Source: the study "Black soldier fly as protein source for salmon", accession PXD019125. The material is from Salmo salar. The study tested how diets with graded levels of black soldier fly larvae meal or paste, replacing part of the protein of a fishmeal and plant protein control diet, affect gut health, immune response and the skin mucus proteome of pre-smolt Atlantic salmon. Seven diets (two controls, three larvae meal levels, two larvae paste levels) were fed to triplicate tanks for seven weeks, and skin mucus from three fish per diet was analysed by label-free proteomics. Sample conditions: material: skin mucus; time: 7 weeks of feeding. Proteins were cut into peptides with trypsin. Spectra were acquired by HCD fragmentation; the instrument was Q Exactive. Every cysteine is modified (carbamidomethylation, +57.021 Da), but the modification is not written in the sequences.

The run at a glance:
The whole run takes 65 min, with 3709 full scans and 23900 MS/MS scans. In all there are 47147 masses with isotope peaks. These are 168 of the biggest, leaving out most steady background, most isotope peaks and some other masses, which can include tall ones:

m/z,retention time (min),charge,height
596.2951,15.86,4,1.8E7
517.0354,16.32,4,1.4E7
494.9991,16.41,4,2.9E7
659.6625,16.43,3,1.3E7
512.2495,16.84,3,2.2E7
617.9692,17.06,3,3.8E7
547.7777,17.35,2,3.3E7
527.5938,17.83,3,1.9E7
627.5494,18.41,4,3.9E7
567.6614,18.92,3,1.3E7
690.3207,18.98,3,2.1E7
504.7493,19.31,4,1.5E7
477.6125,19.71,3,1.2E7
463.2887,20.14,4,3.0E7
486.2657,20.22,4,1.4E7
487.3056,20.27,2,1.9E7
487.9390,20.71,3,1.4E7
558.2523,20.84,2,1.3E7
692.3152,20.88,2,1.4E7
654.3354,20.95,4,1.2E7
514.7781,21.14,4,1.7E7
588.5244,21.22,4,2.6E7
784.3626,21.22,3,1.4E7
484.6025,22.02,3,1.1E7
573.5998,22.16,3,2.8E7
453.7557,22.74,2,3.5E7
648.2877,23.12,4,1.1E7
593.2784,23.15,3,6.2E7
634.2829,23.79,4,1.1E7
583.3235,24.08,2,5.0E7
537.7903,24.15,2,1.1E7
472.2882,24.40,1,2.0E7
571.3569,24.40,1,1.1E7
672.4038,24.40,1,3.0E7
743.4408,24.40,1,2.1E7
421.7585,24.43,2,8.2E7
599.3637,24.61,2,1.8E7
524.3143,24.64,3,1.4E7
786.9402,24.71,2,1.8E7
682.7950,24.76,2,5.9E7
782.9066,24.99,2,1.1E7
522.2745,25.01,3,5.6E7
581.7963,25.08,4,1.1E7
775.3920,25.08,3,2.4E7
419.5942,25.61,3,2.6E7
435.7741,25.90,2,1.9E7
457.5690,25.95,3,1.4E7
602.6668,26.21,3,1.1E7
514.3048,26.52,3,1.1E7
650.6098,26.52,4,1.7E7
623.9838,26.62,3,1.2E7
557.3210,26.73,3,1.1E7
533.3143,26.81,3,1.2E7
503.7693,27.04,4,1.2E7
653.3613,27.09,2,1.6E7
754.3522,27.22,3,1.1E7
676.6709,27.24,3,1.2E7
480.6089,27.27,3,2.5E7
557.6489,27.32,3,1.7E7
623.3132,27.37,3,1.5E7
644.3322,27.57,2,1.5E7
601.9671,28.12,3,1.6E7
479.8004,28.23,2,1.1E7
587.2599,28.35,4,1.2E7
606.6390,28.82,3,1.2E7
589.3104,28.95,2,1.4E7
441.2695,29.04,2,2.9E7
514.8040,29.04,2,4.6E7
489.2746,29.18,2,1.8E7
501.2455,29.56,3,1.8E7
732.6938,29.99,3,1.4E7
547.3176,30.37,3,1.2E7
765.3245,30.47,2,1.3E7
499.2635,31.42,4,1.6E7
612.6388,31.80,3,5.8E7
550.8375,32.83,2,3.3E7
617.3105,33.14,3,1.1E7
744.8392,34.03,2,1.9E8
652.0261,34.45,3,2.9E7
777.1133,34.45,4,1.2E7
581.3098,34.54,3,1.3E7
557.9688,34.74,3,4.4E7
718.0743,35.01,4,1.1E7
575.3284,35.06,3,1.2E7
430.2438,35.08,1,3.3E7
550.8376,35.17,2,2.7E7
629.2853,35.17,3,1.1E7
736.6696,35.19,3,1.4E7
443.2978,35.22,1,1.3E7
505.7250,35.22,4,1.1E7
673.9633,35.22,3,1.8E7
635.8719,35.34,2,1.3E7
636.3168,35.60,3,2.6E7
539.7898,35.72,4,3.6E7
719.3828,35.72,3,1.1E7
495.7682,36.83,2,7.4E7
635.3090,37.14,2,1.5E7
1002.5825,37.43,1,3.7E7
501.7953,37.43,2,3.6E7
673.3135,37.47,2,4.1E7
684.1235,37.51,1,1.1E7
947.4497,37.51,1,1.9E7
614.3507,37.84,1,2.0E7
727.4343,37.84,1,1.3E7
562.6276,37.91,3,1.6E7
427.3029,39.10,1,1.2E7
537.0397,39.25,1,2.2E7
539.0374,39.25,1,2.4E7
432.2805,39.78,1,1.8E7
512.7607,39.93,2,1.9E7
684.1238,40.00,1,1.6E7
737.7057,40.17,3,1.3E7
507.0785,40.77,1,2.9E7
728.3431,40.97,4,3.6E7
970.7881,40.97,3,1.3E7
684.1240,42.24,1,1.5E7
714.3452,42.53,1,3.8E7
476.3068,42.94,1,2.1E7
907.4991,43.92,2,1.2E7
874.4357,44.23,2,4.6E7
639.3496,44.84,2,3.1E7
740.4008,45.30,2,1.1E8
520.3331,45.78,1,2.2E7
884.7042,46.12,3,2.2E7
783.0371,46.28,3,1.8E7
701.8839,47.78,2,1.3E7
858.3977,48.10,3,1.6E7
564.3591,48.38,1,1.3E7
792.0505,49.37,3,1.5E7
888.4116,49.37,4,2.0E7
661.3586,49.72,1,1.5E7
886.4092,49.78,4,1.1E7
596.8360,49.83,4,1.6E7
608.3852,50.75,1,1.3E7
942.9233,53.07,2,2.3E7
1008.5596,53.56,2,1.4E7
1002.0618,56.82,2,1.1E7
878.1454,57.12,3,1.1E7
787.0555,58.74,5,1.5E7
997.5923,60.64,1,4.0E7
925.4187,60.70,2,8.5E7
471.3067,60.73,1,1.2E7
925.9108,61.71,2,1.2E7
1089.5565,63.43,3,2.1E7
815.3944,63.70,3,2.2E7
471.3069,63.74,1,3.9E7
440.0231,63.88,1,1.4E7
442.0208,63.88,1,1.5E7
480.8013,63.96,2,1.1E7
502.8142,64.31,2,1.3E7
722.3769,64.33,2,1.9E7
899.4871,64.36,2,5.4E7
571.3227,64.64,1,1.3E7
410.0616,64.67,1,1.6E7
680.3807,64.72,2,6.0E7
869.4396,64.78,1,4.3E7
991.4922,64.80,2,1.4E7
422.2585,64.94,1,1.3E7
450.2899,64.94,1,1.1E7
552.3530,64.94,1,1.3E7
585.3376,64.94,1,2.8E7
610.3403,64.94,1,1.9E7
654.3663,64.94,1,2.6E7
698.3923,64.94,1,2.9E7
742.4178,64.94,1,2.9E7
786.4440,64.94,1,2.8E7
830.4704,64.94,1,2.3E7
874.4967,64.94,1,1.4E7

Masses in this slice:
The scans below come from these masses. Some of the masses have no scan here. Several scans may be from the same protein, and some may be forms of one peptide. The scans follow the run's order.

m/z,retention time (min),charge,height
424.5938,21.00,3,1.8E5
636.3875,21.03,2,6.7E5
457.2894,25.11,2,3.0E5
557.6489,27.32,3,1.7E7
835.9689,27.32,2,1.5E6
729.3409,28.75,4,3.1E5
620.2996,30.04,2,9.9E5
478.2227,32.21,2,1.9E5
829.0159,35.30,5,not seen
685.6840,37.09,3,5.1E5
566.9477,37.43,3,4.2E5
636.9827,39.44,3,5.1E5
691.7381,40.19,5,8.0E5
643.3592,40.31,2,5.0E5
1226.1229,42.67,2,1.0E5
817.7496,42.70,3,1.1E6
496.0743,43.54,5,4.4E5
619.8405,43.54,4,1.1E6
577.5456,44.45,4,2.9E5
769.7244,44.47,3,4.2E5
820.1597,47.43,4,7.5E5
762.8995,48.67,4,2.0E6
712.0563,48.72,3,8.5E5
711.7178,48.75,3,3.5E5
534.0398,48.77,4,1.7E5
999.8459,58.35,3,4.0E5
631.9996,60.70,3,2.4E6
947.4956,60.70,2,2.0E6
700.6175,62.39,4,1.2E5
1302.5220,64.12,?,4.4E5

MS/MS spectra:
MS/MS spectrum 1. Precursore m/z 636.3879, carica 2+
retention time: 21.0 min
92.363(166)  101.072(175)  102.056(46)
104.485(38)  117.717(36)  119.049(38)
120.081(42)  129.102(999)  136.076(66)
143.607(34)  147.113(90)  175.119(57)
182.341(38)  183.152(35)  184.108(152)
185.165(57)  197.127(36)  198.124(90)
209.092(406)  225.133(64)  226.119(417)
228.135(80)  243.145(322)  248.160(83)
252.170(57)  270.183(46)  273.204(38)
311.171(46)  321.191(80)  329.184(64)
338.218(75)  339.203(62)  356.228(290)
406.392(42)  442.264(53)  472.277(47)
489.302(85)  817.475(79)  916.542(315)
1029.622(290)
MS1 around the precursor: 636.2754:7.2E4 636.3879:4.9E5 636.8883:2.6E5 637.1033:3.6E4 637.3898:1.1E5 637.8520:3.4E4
Interpretation: NKLVQTVQLTK (prob. 0.99)
Peak identities: 101.07: immonium Q, 129.10: y1-18, 147.11: y1, 225.13: b2-18, 226.12: b2-17, 228.14: int VQ, 243.15: b2, 248.16: y2, 311.17: int VQT-18, 329.18: int VQT, 338.22: b3-18, 339.20: b3-17, 356.23: b3, 442.26: int LVQT, 472.28: y4-17, 489.30: y4, 817.48: y7, 916.54: y8, 1029.62: y9

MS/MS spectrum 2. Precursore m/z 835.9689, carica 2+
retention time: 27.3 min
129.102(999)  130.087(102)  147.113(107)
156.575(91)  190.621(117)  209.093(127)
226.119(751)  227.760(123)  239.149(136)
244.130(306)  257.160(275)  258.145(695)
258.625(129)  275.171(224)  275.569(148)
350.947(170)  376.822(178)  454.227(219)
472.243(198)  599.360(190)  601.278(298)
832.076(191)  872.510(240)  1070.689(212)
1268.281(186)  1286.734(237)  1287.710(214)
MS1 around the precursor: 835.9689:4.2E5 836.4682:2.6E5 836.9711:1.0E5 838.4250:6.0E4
Interpretation: (+42.01)-VDKSEVVQKELVQK (prob. 0.90)
Peak identities: 129.10: y1-18, 130.09: y1-17, 147.11: y1, 257.16: y2-18, 258.15: y2-17, 275.17: y2, 454.23: b4-18, 472.24: b4, 601.28: b5, 872.51: y7, 1286.73: y11

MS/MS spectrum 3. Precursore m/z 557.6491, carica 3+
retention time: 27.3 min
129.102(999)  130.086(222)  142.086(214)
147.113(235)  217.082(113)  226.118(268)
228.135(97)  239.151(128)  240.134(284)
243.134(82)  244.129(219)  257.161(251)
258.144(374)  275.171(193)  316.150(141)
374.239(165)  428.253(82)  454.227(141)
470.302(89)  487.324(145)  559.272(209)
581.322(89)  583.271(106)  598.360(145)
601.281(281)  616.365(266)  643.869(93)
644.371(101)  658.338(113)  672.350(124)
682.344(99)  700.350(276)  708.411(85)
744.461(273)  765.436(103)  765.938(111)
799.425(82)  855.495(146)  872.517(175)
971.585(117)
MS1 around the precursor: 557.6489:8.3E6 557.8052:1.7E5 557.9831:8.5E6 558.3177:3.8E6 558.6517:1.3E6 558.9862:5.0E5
The same neutral mass as scan 2, in a different charge state and at about the same time. Recurring here: scan 2's b5, y1, y2 and y7.
Interpretation: (+42.01)-VDKSEVVQKELVQK (prob. 0.99)
Peak identities: 129.10: y1-18, 130.09: y1-17, 142.09: b1, 147.11: y1, 217.08: int SE, 228.14: int VQ, 243.13: int EL, 244.13: int DK, 257.16: y2-18, 258.14: y2-17, 275.17: y2, 316.15: int SEV, 374.24: y3, 428.25: y7-17^2+, 454.23: b4-18, 470.30: y4-17, 487.32: y4, 583.27: b5-18, 598.36: y5-18, 601.28: b5, 616.37: y5, 643.87: y11^2+, 644.37: y11^2+ isotope, 682.34: b6-18, 700.35: b6, 744.46: y6, 765.44: y13^2+, 765.94: y13^2+ isotope, 799.43: b7, 855.50: y7-17, 872.52: y7, 971.59: y8

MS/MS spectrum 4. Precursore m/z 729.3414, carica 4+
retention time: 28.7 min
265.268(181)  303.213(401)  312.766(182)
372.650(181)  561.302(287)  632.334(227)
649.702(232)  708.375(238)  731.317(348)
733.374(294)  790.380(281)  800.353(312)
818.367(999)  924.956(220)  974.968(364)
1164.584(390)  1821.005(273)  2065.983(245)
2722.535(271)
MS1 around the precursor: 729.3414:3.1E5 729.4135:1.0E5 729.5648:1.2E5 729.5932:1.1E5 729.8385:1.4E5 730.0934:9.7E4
Interpretation: RAETGSESFTMGMNHLSDKTTAEVTGR with an M+1 precursor (prob. 0.60)
Peak identities: 561.30: y5, 632.33: y6, 733.37: y7, 800.35: b8-18, 818.37: b8, 974.97: y18^2+, 1164.58: y11

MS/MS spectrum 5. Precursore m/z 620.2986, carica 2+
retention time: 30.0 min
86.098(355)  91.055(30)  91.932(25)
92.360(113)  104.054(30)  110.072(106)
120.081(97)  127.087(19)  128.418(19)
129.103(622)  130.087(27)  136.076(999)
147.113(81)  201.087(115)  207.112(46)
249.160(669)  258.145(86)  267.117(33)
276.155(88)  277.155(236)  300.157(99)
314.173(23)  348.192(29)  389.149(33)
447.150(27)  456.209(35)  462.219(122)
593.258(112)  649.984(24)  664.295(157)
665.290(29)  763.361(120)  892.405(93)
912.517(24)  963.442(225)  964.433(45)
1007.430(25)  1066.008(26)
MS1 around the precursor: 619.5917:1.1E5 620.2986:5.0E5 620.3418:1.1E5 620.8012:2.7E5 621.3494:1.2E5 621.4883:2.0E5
Interpretation: YLAEVAMGEEK (prob. 0.99)
Peak identities: 86.10: immonium L/I, 104.05: immonium M, 129.10: y1-18, 130.09: y1-17, 136.08: immonium Y, 147.11: y1, 201.09: int AE, 249.16: a2, 258.15: y2-18, 276.16: y2, 277.16: b2, 300.16: int AEV, 314.17: int LAE, 348.19: b3, 389.15: int AMGE, 447.15: int MGEE, 462.22: y4, 593.26: y5, 664.30: y6, 763.36: y7, 892.41: y8, 963.44: y9, 964.43: b9

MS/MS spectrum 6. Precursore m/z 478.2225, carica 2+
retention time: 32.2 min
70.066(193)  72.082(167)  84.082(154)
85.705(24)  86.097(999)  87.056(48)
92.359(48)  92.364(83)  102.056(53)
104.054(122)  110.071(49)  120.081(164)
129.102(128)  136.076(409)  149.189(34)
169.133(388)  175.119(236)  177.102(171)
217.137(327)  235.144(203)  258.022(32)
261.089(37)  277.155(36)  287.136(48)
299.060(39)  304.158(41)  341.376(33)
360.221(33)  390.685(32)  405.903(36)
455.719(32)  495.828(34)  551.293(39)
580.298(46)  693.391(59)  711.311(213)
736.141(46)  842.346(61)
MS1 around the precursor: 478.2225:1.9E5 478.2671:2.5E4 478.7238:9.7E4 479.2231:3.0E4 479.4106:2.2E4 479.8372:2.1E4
Interpretation: IMMEFER (prob. 0.55)
Peak identities: 86.10: immonium L/I, 102.06: immonium E, 104.05: immonium M, 120.08: immonium F, 175.12: y1, 217.14: a2, 261.09: int ME, 287.14: y2-17, 304.16: y2, 711.31: y5, 842.35: y6

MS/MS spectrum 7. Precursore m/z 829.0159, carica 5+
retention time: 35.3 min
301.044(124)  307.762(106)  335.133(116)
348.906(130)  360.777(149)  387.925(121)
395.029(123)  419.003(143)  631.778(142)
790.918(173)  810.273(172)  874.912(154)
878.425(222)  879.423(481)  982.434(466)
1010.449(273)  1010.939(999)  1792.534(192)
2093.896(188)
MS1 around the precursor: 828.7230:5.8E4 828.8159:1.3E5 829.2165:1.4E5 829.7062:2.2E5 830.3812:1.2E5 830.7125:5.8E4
Interpretation: unidentified

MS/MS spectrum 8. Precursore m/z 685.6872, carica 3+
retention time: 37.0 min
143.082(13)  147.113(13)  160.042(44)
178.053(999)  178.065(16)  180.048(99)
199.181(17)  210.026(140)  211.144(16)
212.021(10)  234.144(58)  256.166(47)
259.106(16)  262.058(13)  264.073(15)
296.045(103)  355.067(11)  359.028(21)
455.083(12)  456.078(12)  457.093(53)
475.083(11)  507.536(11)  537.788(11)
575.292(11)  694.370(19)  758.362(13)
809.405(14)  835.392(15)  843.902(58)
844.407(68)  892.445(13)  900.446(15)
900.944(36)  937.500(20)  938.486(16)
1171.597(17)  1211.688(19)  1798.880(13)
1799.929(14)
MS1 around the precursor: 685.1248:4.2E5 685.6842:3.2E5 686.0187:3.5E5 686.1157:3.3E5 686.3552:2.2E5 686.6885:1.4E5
Interpretation: AAIIGNSQEAYKDAFEISK (prob. 0.90)
Peak identities: 143.08: b2, 147.11: y1, 234.14: y2, 256.17: b3, 694.37: y6, 758.36: y13^2+, 809.41: y7, 835.39: y15-17^2+, 843.90: y15^2+, 844.41: y15^2+ isotope, 900.45: y16^2+, 937.50: y8, 1171.60: y10

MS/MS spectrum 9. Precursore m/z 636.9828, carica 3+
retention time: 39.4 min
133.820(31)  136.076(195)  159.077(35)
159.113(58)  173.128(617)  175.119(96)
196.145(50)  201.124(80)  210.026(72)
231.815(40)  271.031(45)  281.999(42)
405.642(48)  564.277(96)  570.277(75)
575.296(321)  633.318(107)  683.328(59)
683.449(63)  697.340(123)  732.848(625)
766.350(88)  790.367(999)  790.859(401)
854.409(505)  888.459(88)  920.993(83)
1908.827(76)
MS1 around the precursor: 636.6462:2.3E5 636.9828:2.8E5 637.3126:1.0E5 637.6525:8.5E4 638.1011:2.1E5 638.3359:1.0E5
Interpretation: TVKDAEDNIREMLMSR with an M+1 precursor (prob. 0.90)
Peak identities: 173.13: a2, 175.12: y1, 201.12: b2, 575.30: y9^2+, 697.34: y11^2+, 732.85: y12^2+, 766.35: y6, 790.37: y13^2+, 854.41: y14^2+

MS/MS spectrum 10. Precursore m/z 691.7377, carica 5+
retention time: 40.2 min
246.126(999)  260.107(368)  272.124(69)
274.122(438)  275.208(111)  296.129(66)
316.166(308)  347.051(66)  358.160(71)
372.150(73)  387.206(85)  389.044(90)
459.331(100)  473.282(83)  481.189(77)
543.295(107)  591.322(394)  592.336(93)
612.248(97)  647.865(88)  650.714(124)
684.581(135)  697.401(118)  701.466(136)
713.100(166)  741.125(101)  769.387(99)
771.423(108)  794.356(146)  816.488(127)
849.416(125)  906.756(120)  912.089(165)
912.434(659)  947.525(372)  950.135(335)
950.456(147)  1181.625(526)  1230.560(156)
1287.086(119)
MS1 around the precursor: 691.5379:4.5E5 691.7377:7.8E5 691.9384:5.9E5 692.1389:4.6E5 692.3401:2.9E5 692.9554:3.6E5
Interpretation: FSVCILGDQQHCDEAKAAELPHMDIEALKK with an M+1 precursor (prob. 0.90)
Peak identities: 272.12: int AAE, 275.21: y2, 316.17: b3-18, 358.16: int DIE, 372.15: int DQQ, 387.21: int CIL, 459.33: y4, 481.19: int PHMD, 591.32: y10^2+, 647.87: y11^2+, 701.47: y6, 769.39: y20^3+, 816.49: y7, 912.09: y24^3+, 947.53: y8, 1181.63: y10

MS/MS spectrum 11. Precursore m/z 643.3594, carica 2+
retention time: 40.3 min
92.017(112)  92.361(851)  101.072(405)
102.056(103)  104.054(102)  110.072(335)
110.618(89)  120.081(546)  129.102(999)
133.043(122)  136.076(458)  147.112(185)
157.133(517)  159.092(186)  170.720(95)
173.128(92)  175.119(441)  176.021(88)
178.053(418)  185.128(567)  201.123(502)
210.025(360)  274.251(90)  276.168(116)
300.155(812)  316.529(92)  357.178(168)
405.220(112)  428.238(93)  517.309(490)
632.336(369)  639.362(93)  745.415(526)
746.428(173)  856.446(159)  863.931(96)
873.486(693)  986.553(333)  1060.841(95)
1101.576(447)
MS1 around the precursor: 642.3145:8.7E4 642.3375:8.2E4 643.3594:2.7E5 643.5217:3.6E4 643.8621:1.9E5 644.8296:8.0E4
Interpretation: LADLQIDQLTR (prob. 0.99)
Peak identities: 101.07: immonium Q, 157.13: a2, 175.12: y1, 185.13: b2, 276.17: y2, 300.16: b3, 357.18: int DLQ, 428.24: y7-18^2+, 517.31: y4, 632.34: y5, 745.42: y6, 856.45: y7-17, 873.49: y7, 986.55: y8, 1101.58: y9

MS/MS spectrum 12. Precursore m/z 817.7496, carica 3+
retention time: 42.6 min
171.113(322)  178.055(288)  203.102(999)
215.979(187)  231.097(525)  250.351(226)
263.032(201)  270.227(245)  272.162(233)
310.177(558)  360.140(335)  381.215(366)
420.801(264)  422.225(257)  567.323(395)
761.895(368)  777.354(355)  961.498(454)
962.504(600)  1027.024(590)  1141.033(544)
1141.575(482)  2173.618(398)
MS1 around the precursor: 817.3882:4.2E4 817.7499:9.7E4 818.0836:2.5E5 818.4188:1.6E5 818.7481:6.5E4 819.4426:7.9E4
Interpretation: AVTEEGTQLSNEERNLLSVAYK (prob. 0.90)
Peak identities: 171.11: b2, 272.16: b3, 310.18: y2, 360.14: int TEE, 381.22: y3, 567.32: y5, 761.90: y13^2+, 961.50: y17^2+, 1027.02: b19-18^2+

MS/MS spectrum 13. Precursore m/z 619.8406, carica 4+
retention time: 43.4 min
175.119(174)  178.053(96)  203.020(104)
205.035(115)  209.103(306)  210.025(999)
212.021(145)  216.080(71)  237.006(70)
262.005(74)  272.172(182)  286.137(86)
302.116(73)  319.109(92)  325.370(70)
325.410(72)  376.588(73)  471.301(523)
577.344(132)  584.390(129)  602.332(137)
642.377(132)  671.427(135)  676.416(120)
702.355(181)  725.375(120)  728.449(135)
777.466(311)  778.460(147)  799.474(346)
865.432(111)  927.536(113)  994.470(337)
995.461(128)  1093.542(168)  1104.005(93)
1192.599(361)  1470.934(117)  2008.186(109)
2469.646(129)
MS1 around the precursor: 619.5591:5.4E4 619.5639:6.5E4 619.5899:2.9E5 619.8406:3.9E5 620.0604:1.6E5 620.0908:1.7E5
Interpretation: VSRDMLYEVVKEVQAGSLAKPR with an M+1 precursor (prob. 0.99)
Peak identities: 175.12: y1, 272.17: y2, 286.14: b5-18^2+, 471.30: y4, 584.39: y5, 642.38: y12^2+, 671.43: y6, 702.36: b6, 725.38: b12^2+, 728.45: y7, 799.47: y8, 865.43: b7, 927.54: y9, 994.47: b8, 1093.54: b9, 1192.60: b10

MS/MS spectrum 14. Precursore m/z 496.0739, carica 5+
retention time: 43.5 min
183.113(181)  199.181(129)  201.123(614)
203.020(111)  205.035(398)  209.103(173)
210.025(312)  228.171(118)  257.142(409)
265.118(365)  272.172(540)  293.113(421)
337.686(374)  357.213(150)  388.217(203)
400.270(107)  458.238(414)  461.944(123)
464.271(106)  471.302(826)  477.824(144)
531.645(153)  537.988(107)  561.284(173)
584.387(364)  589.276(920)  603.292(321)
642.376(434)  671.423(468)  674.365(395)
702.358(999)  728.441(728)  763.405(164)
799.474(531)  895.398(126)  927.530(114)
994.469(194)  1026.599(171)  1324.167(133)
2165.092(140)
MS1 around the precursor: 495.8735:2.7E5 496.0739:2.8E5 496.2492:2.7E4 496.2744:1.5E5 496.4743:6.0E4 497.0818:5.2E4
Interpretation: VSRDMLYEVVKEVQAGSLAKPR with an M+1 precursor (prob. 0.99)
Peak identities: 183.11: int SL-18, 201.12: int SL, 228.17: int VK, 265.12: int YE-28, 272.17: y2, 293.11: int YE, 357.21: int VKE, 400.27: y3, 458.24: b4, 464.27: y9^2+, 471.30: y4, 561.28: a5, 584.39: y5, 589.28: b5, 642.38: y12^2+, 671.42: y6, 674.37: a6, 702.36: b6, 728.44: y7, 799.47: y8, 927.53: y9, 994.47: b8, 1026.60: y10

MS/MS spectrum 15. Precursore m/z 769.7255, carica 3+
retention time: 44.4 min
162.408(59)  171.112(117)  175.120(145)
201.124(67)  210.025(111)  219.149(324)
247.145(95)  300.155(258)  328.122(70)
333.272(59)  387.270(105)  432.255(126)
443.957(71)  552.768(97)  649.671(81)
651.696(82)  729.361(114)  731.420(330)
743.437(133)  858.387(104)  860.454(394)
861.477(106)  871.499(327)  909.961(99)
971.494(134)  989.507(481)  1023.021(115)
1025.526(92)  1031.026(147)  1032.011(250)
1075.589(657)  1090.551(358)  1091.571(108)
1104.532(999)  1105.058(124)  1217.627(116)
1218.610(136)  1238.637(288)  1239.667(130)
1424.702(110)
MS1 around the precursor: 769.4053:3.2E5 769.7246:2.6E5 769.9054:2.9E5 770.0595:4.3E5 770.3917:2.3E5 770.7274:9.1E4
Interpretation: VFEIRNTEDLTEEWLREK (prob. 0.90)
Peak identities: 219.15: a2, 247.15: b2, 432.26: y3, 552.77: b9^2+, 731.42: y5, 860.45: b7, 909.96: y14^2+, 971.49: b8-18, 989.51: b8, 1031.03: y16^2+, 1090.55: y8, 1104.53: b9, 1217.63: b10

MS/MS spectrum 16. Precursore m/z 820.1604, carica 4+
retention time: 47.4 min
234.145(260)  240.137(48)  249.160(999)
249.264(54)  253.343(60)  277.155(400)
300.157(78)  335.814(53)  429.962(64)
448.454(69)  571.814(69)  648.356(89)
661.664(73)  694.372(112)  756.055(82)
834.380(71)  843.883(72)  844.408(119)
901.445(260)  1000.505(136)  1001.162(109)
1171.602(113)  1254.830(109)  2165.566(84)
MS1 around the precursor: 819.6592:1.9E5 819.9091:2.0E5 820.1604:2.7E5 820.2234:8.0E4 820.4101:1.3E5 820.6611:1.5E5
Interpretation: YLAEVAMGEEKAAIIGNSQEAYKDAFEISK with an M+2 precursor (prob. 0.60)
Peak identities: 234.15: y2, 249.16: a2, 277.16: b2, 300.16: int AEV, 694.37: y6, 1171.60: y10

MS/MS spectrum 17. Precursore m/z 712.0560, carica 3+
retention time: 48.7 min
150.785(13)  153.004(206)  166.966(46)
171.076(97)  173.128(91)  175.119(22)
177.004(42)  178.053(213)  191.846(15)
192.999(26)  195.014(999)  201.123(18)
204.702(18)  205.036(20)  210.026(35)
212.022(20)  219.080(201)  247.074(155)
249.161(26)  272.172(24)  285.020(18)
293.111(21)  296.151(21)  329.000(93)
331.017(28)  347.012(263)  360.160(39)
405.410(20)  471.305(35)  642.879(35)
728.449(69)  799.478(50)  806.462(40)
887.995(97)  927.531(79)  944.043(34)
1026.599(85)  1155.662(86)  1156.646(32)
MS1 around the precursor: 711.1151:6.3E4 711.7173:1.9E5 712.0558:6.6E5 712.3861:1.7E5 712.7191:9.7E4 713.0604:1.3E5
Interpretation: DMLYEVVKEVQAGSLAKPR with an M+1 precursor (prob. 0.90)
Peak identities: 175.12: y1, 219.08: a2, 247.07: b2, 272.17: y2, 360.16: b3, 471.31: y4, 728.45: y7, 799.48: y8, 927.53: y9, 944.04: y17^2+, 1026.60: y10, 1155.66: y11

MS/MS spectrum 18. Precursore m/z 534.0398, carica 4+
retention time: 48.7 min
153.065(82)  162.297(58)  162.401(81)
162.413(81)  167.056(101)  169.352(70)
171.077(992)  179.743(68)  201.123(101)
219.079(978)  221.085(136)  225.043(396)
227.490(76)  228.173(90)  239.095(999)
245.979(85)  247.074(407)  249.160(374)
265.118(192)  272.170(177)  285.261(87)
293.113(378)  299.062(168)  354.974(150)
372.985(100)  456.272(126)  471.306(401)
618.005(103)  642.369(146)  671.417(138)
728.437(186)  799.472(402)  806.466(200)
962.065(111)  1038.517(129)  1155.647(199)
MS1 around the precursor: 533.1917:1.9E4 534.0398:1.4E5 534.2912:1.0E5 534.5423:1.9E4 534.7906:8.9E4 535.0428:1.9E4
Interpretation: DMLYEVVKEVQAGSLAKPR (prob. 0.90)
Peak identities: 219.08: a2, 247.07: b2, 272.17: y2, 471.31: y4, 642.37: y12^2+, 671.42: y6, 728.44: y7, 799.47: y8, 1155.65: y11

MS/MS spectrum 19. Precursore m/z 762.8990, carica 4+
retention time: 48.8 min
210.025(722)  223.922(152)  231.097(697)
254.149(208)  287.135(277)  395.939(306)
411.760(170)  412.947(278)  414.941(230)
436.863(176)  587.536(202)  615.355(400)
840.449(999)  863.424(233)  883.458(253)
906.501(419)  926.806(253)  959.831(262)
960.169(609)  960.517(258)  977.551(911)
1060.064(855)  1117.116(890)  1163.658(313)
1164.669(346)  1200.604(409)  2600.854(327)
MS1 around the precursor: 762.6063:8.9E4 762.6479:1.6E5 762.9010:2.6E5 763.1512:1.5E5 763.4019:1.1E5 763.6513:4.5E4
Interpretation: AVTEEGTQLSNEERNLLSVAYKNVVGAR with an M+1 precursor (prob. 0.60)
Peak identities: 254.15: b3-18, 287.14: int GTQ, 615.36: y6, 906.50: y8, 959.83: y26^3+, 960.17: y26^3+ isotope, 960.52: y9-17, 977.55: y9, 1060.06: y19^2+, 1163.66: y11, 1164.67: y11 isotope

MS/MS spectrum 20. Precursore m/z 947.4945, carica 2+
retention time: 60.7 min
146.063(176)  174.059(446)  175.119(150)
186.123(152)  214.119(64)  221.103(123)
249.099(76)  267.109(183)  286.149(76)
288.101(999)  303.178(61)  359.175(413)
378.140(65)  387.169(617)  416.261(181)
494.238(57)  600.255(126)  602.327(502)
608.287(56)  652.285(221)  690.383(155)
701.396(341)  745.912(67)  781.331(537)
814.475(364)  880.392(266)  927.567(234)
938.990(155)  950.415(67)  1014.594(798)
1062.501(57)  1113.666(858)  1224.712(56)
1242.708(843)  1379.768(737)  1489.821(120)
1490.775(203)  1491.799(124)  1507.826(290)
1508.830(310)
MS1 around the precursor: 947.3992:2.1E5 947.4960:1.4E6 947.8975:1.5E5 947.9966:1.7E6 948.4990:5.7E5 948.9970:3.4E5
Interpretation: (+42.01)-MNVQHEVSLLVGEIQR (prob. 0.99)
Peak identities: 146.06: a1, 174.06: b1, 175.12: y1, 186.12: int NV-28, 214.12: int NV, 249.10: int HE-18, 267.11: int HE, 286.15: y2-17, 288.10: b2, 303.18: y2, 359.18: a3, 387.17: b3, 416.26: y3, 494.24: int VQHE, 602.33: y5, 652.29: b5, 690.38: y12^2+, 701.40: y6, 781.33: b6, 814.48: y7, 880.39: b7, 927.57: y8, 938.99: precursor-17^2+, 1014.59: y9, 1062.50: b9-18, 1113.67: y10, 1242.71: y11, 1379.77: y12, 1489.82: y13-18, 1507.83: y13, 1508.83: y13 isotope

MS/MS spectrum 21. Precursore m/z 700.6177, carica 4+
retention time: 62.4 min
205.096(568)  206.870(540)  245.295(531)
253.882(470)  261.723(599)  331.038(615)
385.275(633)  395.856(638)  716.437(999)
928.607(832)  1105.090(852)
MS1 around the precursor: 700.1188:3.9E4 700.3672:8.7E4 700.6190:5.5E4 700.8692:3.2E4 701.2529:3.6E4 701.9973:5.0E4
Interpretation: FGVLFNDDRCANIFEALVGTLRAAK with an M+2 precursor (prob. 0.60)
Peak identities: 205.10: b2, 716.44: y7, 928.61: y9

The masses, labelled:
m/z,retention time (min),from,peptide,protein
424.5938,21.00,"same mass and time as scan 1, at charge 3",NKLVQTVQLTK,GMFB
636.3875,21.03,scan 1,NKLVQTVQLTK,GMFB
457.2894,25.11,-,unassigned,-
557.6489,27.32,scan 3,(+42.01)-VDKSEVVQKELVQK,14-3-3 protein beta/alpha-A (A0ABM3EAP0)
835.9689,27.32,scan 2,(+42.01)-VDKSEVVQKELVQK,14-3-3 protein beta/alpha-A (A0ABM3EAP0)
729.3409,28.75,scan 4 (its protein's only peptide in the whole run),RAETGSESFTMGMNHLSDKTTAEVTGR with an M+1 precursor (uncertain),"salarin, if the peptide is right (rests on one peptide)"
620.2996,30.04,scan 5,YLAEVAMGEEK,14-3-3 protein beta/alpha-A (A0ABM3EAP0)
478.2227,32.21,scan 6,IMMEFER (uncertain),"CHM2A, if the peptide is right"
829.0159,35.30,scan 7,unassigned,-
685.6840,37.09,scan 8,AAIIGNSQEAYKDAFEISK,14-3-3 protein beta/alpha-A (A0ABM3EAP0)
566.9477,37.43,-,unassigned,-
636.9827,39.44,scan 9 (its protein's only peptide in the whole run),TVKDAEDNIREMLMSR with an M+1 precursor,PFD1 (rests on one peptide)
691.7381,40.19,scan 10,FSVCILGDQQHCDEAKAAELPHMDIEALKK with an M+1 precursor,Ribosomal protein (A0A1S3L8Q9)
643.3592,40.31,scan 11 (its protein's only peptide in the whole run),LADLQIDQLTR,PFD1 (rests on one peptide)
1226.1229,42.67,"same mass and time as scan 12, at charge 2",AVTEEGTQLSNEERNLLSVAYK,14-3-3 protein beta/alpha-A (A0ABM3EAP0)
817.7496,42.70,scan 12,AVTEEGTQLSNEERNLLSVAYK,14-3-3 protein beta/alpha-A (A0ABM3EAP0)
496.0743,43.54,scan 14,VSRDMLYEVVKEVQAGSLAKPR with an M+1 precursor,Ribosomal protein (A0A1S3L8Q9)
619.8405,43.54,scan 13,VSRDMLYEVVKEVQAGSLAKPR with an M+1 precursor,Ribosomal protein (A0A1S3L8Q9)
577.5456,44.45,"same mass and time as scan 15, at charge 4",VFEIRNTEDLTEEWLREK,GMFB
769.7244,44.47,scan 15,VFEIRNTEDLTEEWLREK,GMFB
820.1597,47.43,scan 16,YLAEVAMGEEKAAIIGNSQEAYKDAFEISK with an M+2 precursor (uncertain),"14-3-3 protein beta/alpha-A (A0ABM3EAP0), if the peptide is right"
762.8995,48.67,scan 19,AVTEEGTQLSNEERNLLSVAYKNVVGAR with an M+1 precursor (uncertain),"14-3-3 protein beta/alpha-A (A0ABM3EAP0), if the peptide is right"
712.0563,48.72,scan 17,DMLYEVVKEVQAGSLAKPR with an M+1 precursor,Ribosomal protein (A0A1S3L8Q9)
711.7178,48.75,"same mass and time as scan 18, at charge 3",DMLYEVVKEVQAGSLAKPR,Ribosomal protein (A0A1S3L8Q9)
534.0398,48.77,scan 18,DMLYEVVKEVQAGSLAKPR,Ribosomal protein (A0A1S3L8Q9)
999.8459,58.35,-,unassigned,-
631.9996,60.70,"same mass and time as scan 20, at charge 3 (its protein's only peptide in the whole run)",(+42.01)-MNVQHEVSLLVGEIQR,Costars family protein ABRACL (B5X8A5) (rests on one peptide)
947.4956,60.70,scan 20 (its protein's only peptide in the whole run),(+42.01)-MNVQHEVSLLVGEIQR,Costars family protein ABRACL (B5X8A5) (rests on one peptide)
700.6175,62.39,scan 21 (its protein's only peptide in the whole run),FGVLFNDDRCANIFEALVGTLRAAK with an M+2 precursor (uncertain),"Costars family protein ABRACL (B5X8A5), if the peptide is right (rests on one peptide)"
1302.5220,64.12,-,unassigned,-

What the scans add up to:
- Scans 1 and 15: 2 peptides of Glia maturation factor (GMFB, B9EP59). These scans cover residues 109-137 of its 142 residues.
- Scans 2, 3, 5, 8 and 12: 4 peptides of 14-3-3 protein beta/alpha-A (LOC106600193, A0ABM3EAP0). These scans cover residues 2-15, 34-55 and 134-163 of its 250 residues. Scans 16 and 19 may belong here too.
- Scans 9 and 11: 2 peptides of Prefoldin subunit 1 (PFD1, B5XEW9). These scans cover residues 29-39 and 104-119 of its 122 residues.
- Scans 10, 13, 14, 17 and 18: 3 peptides of Ribosomal protein (LOC106565120, A0A1S3L8Q9). These scans cover residues 42-63 and 100-129 of its 254 residues.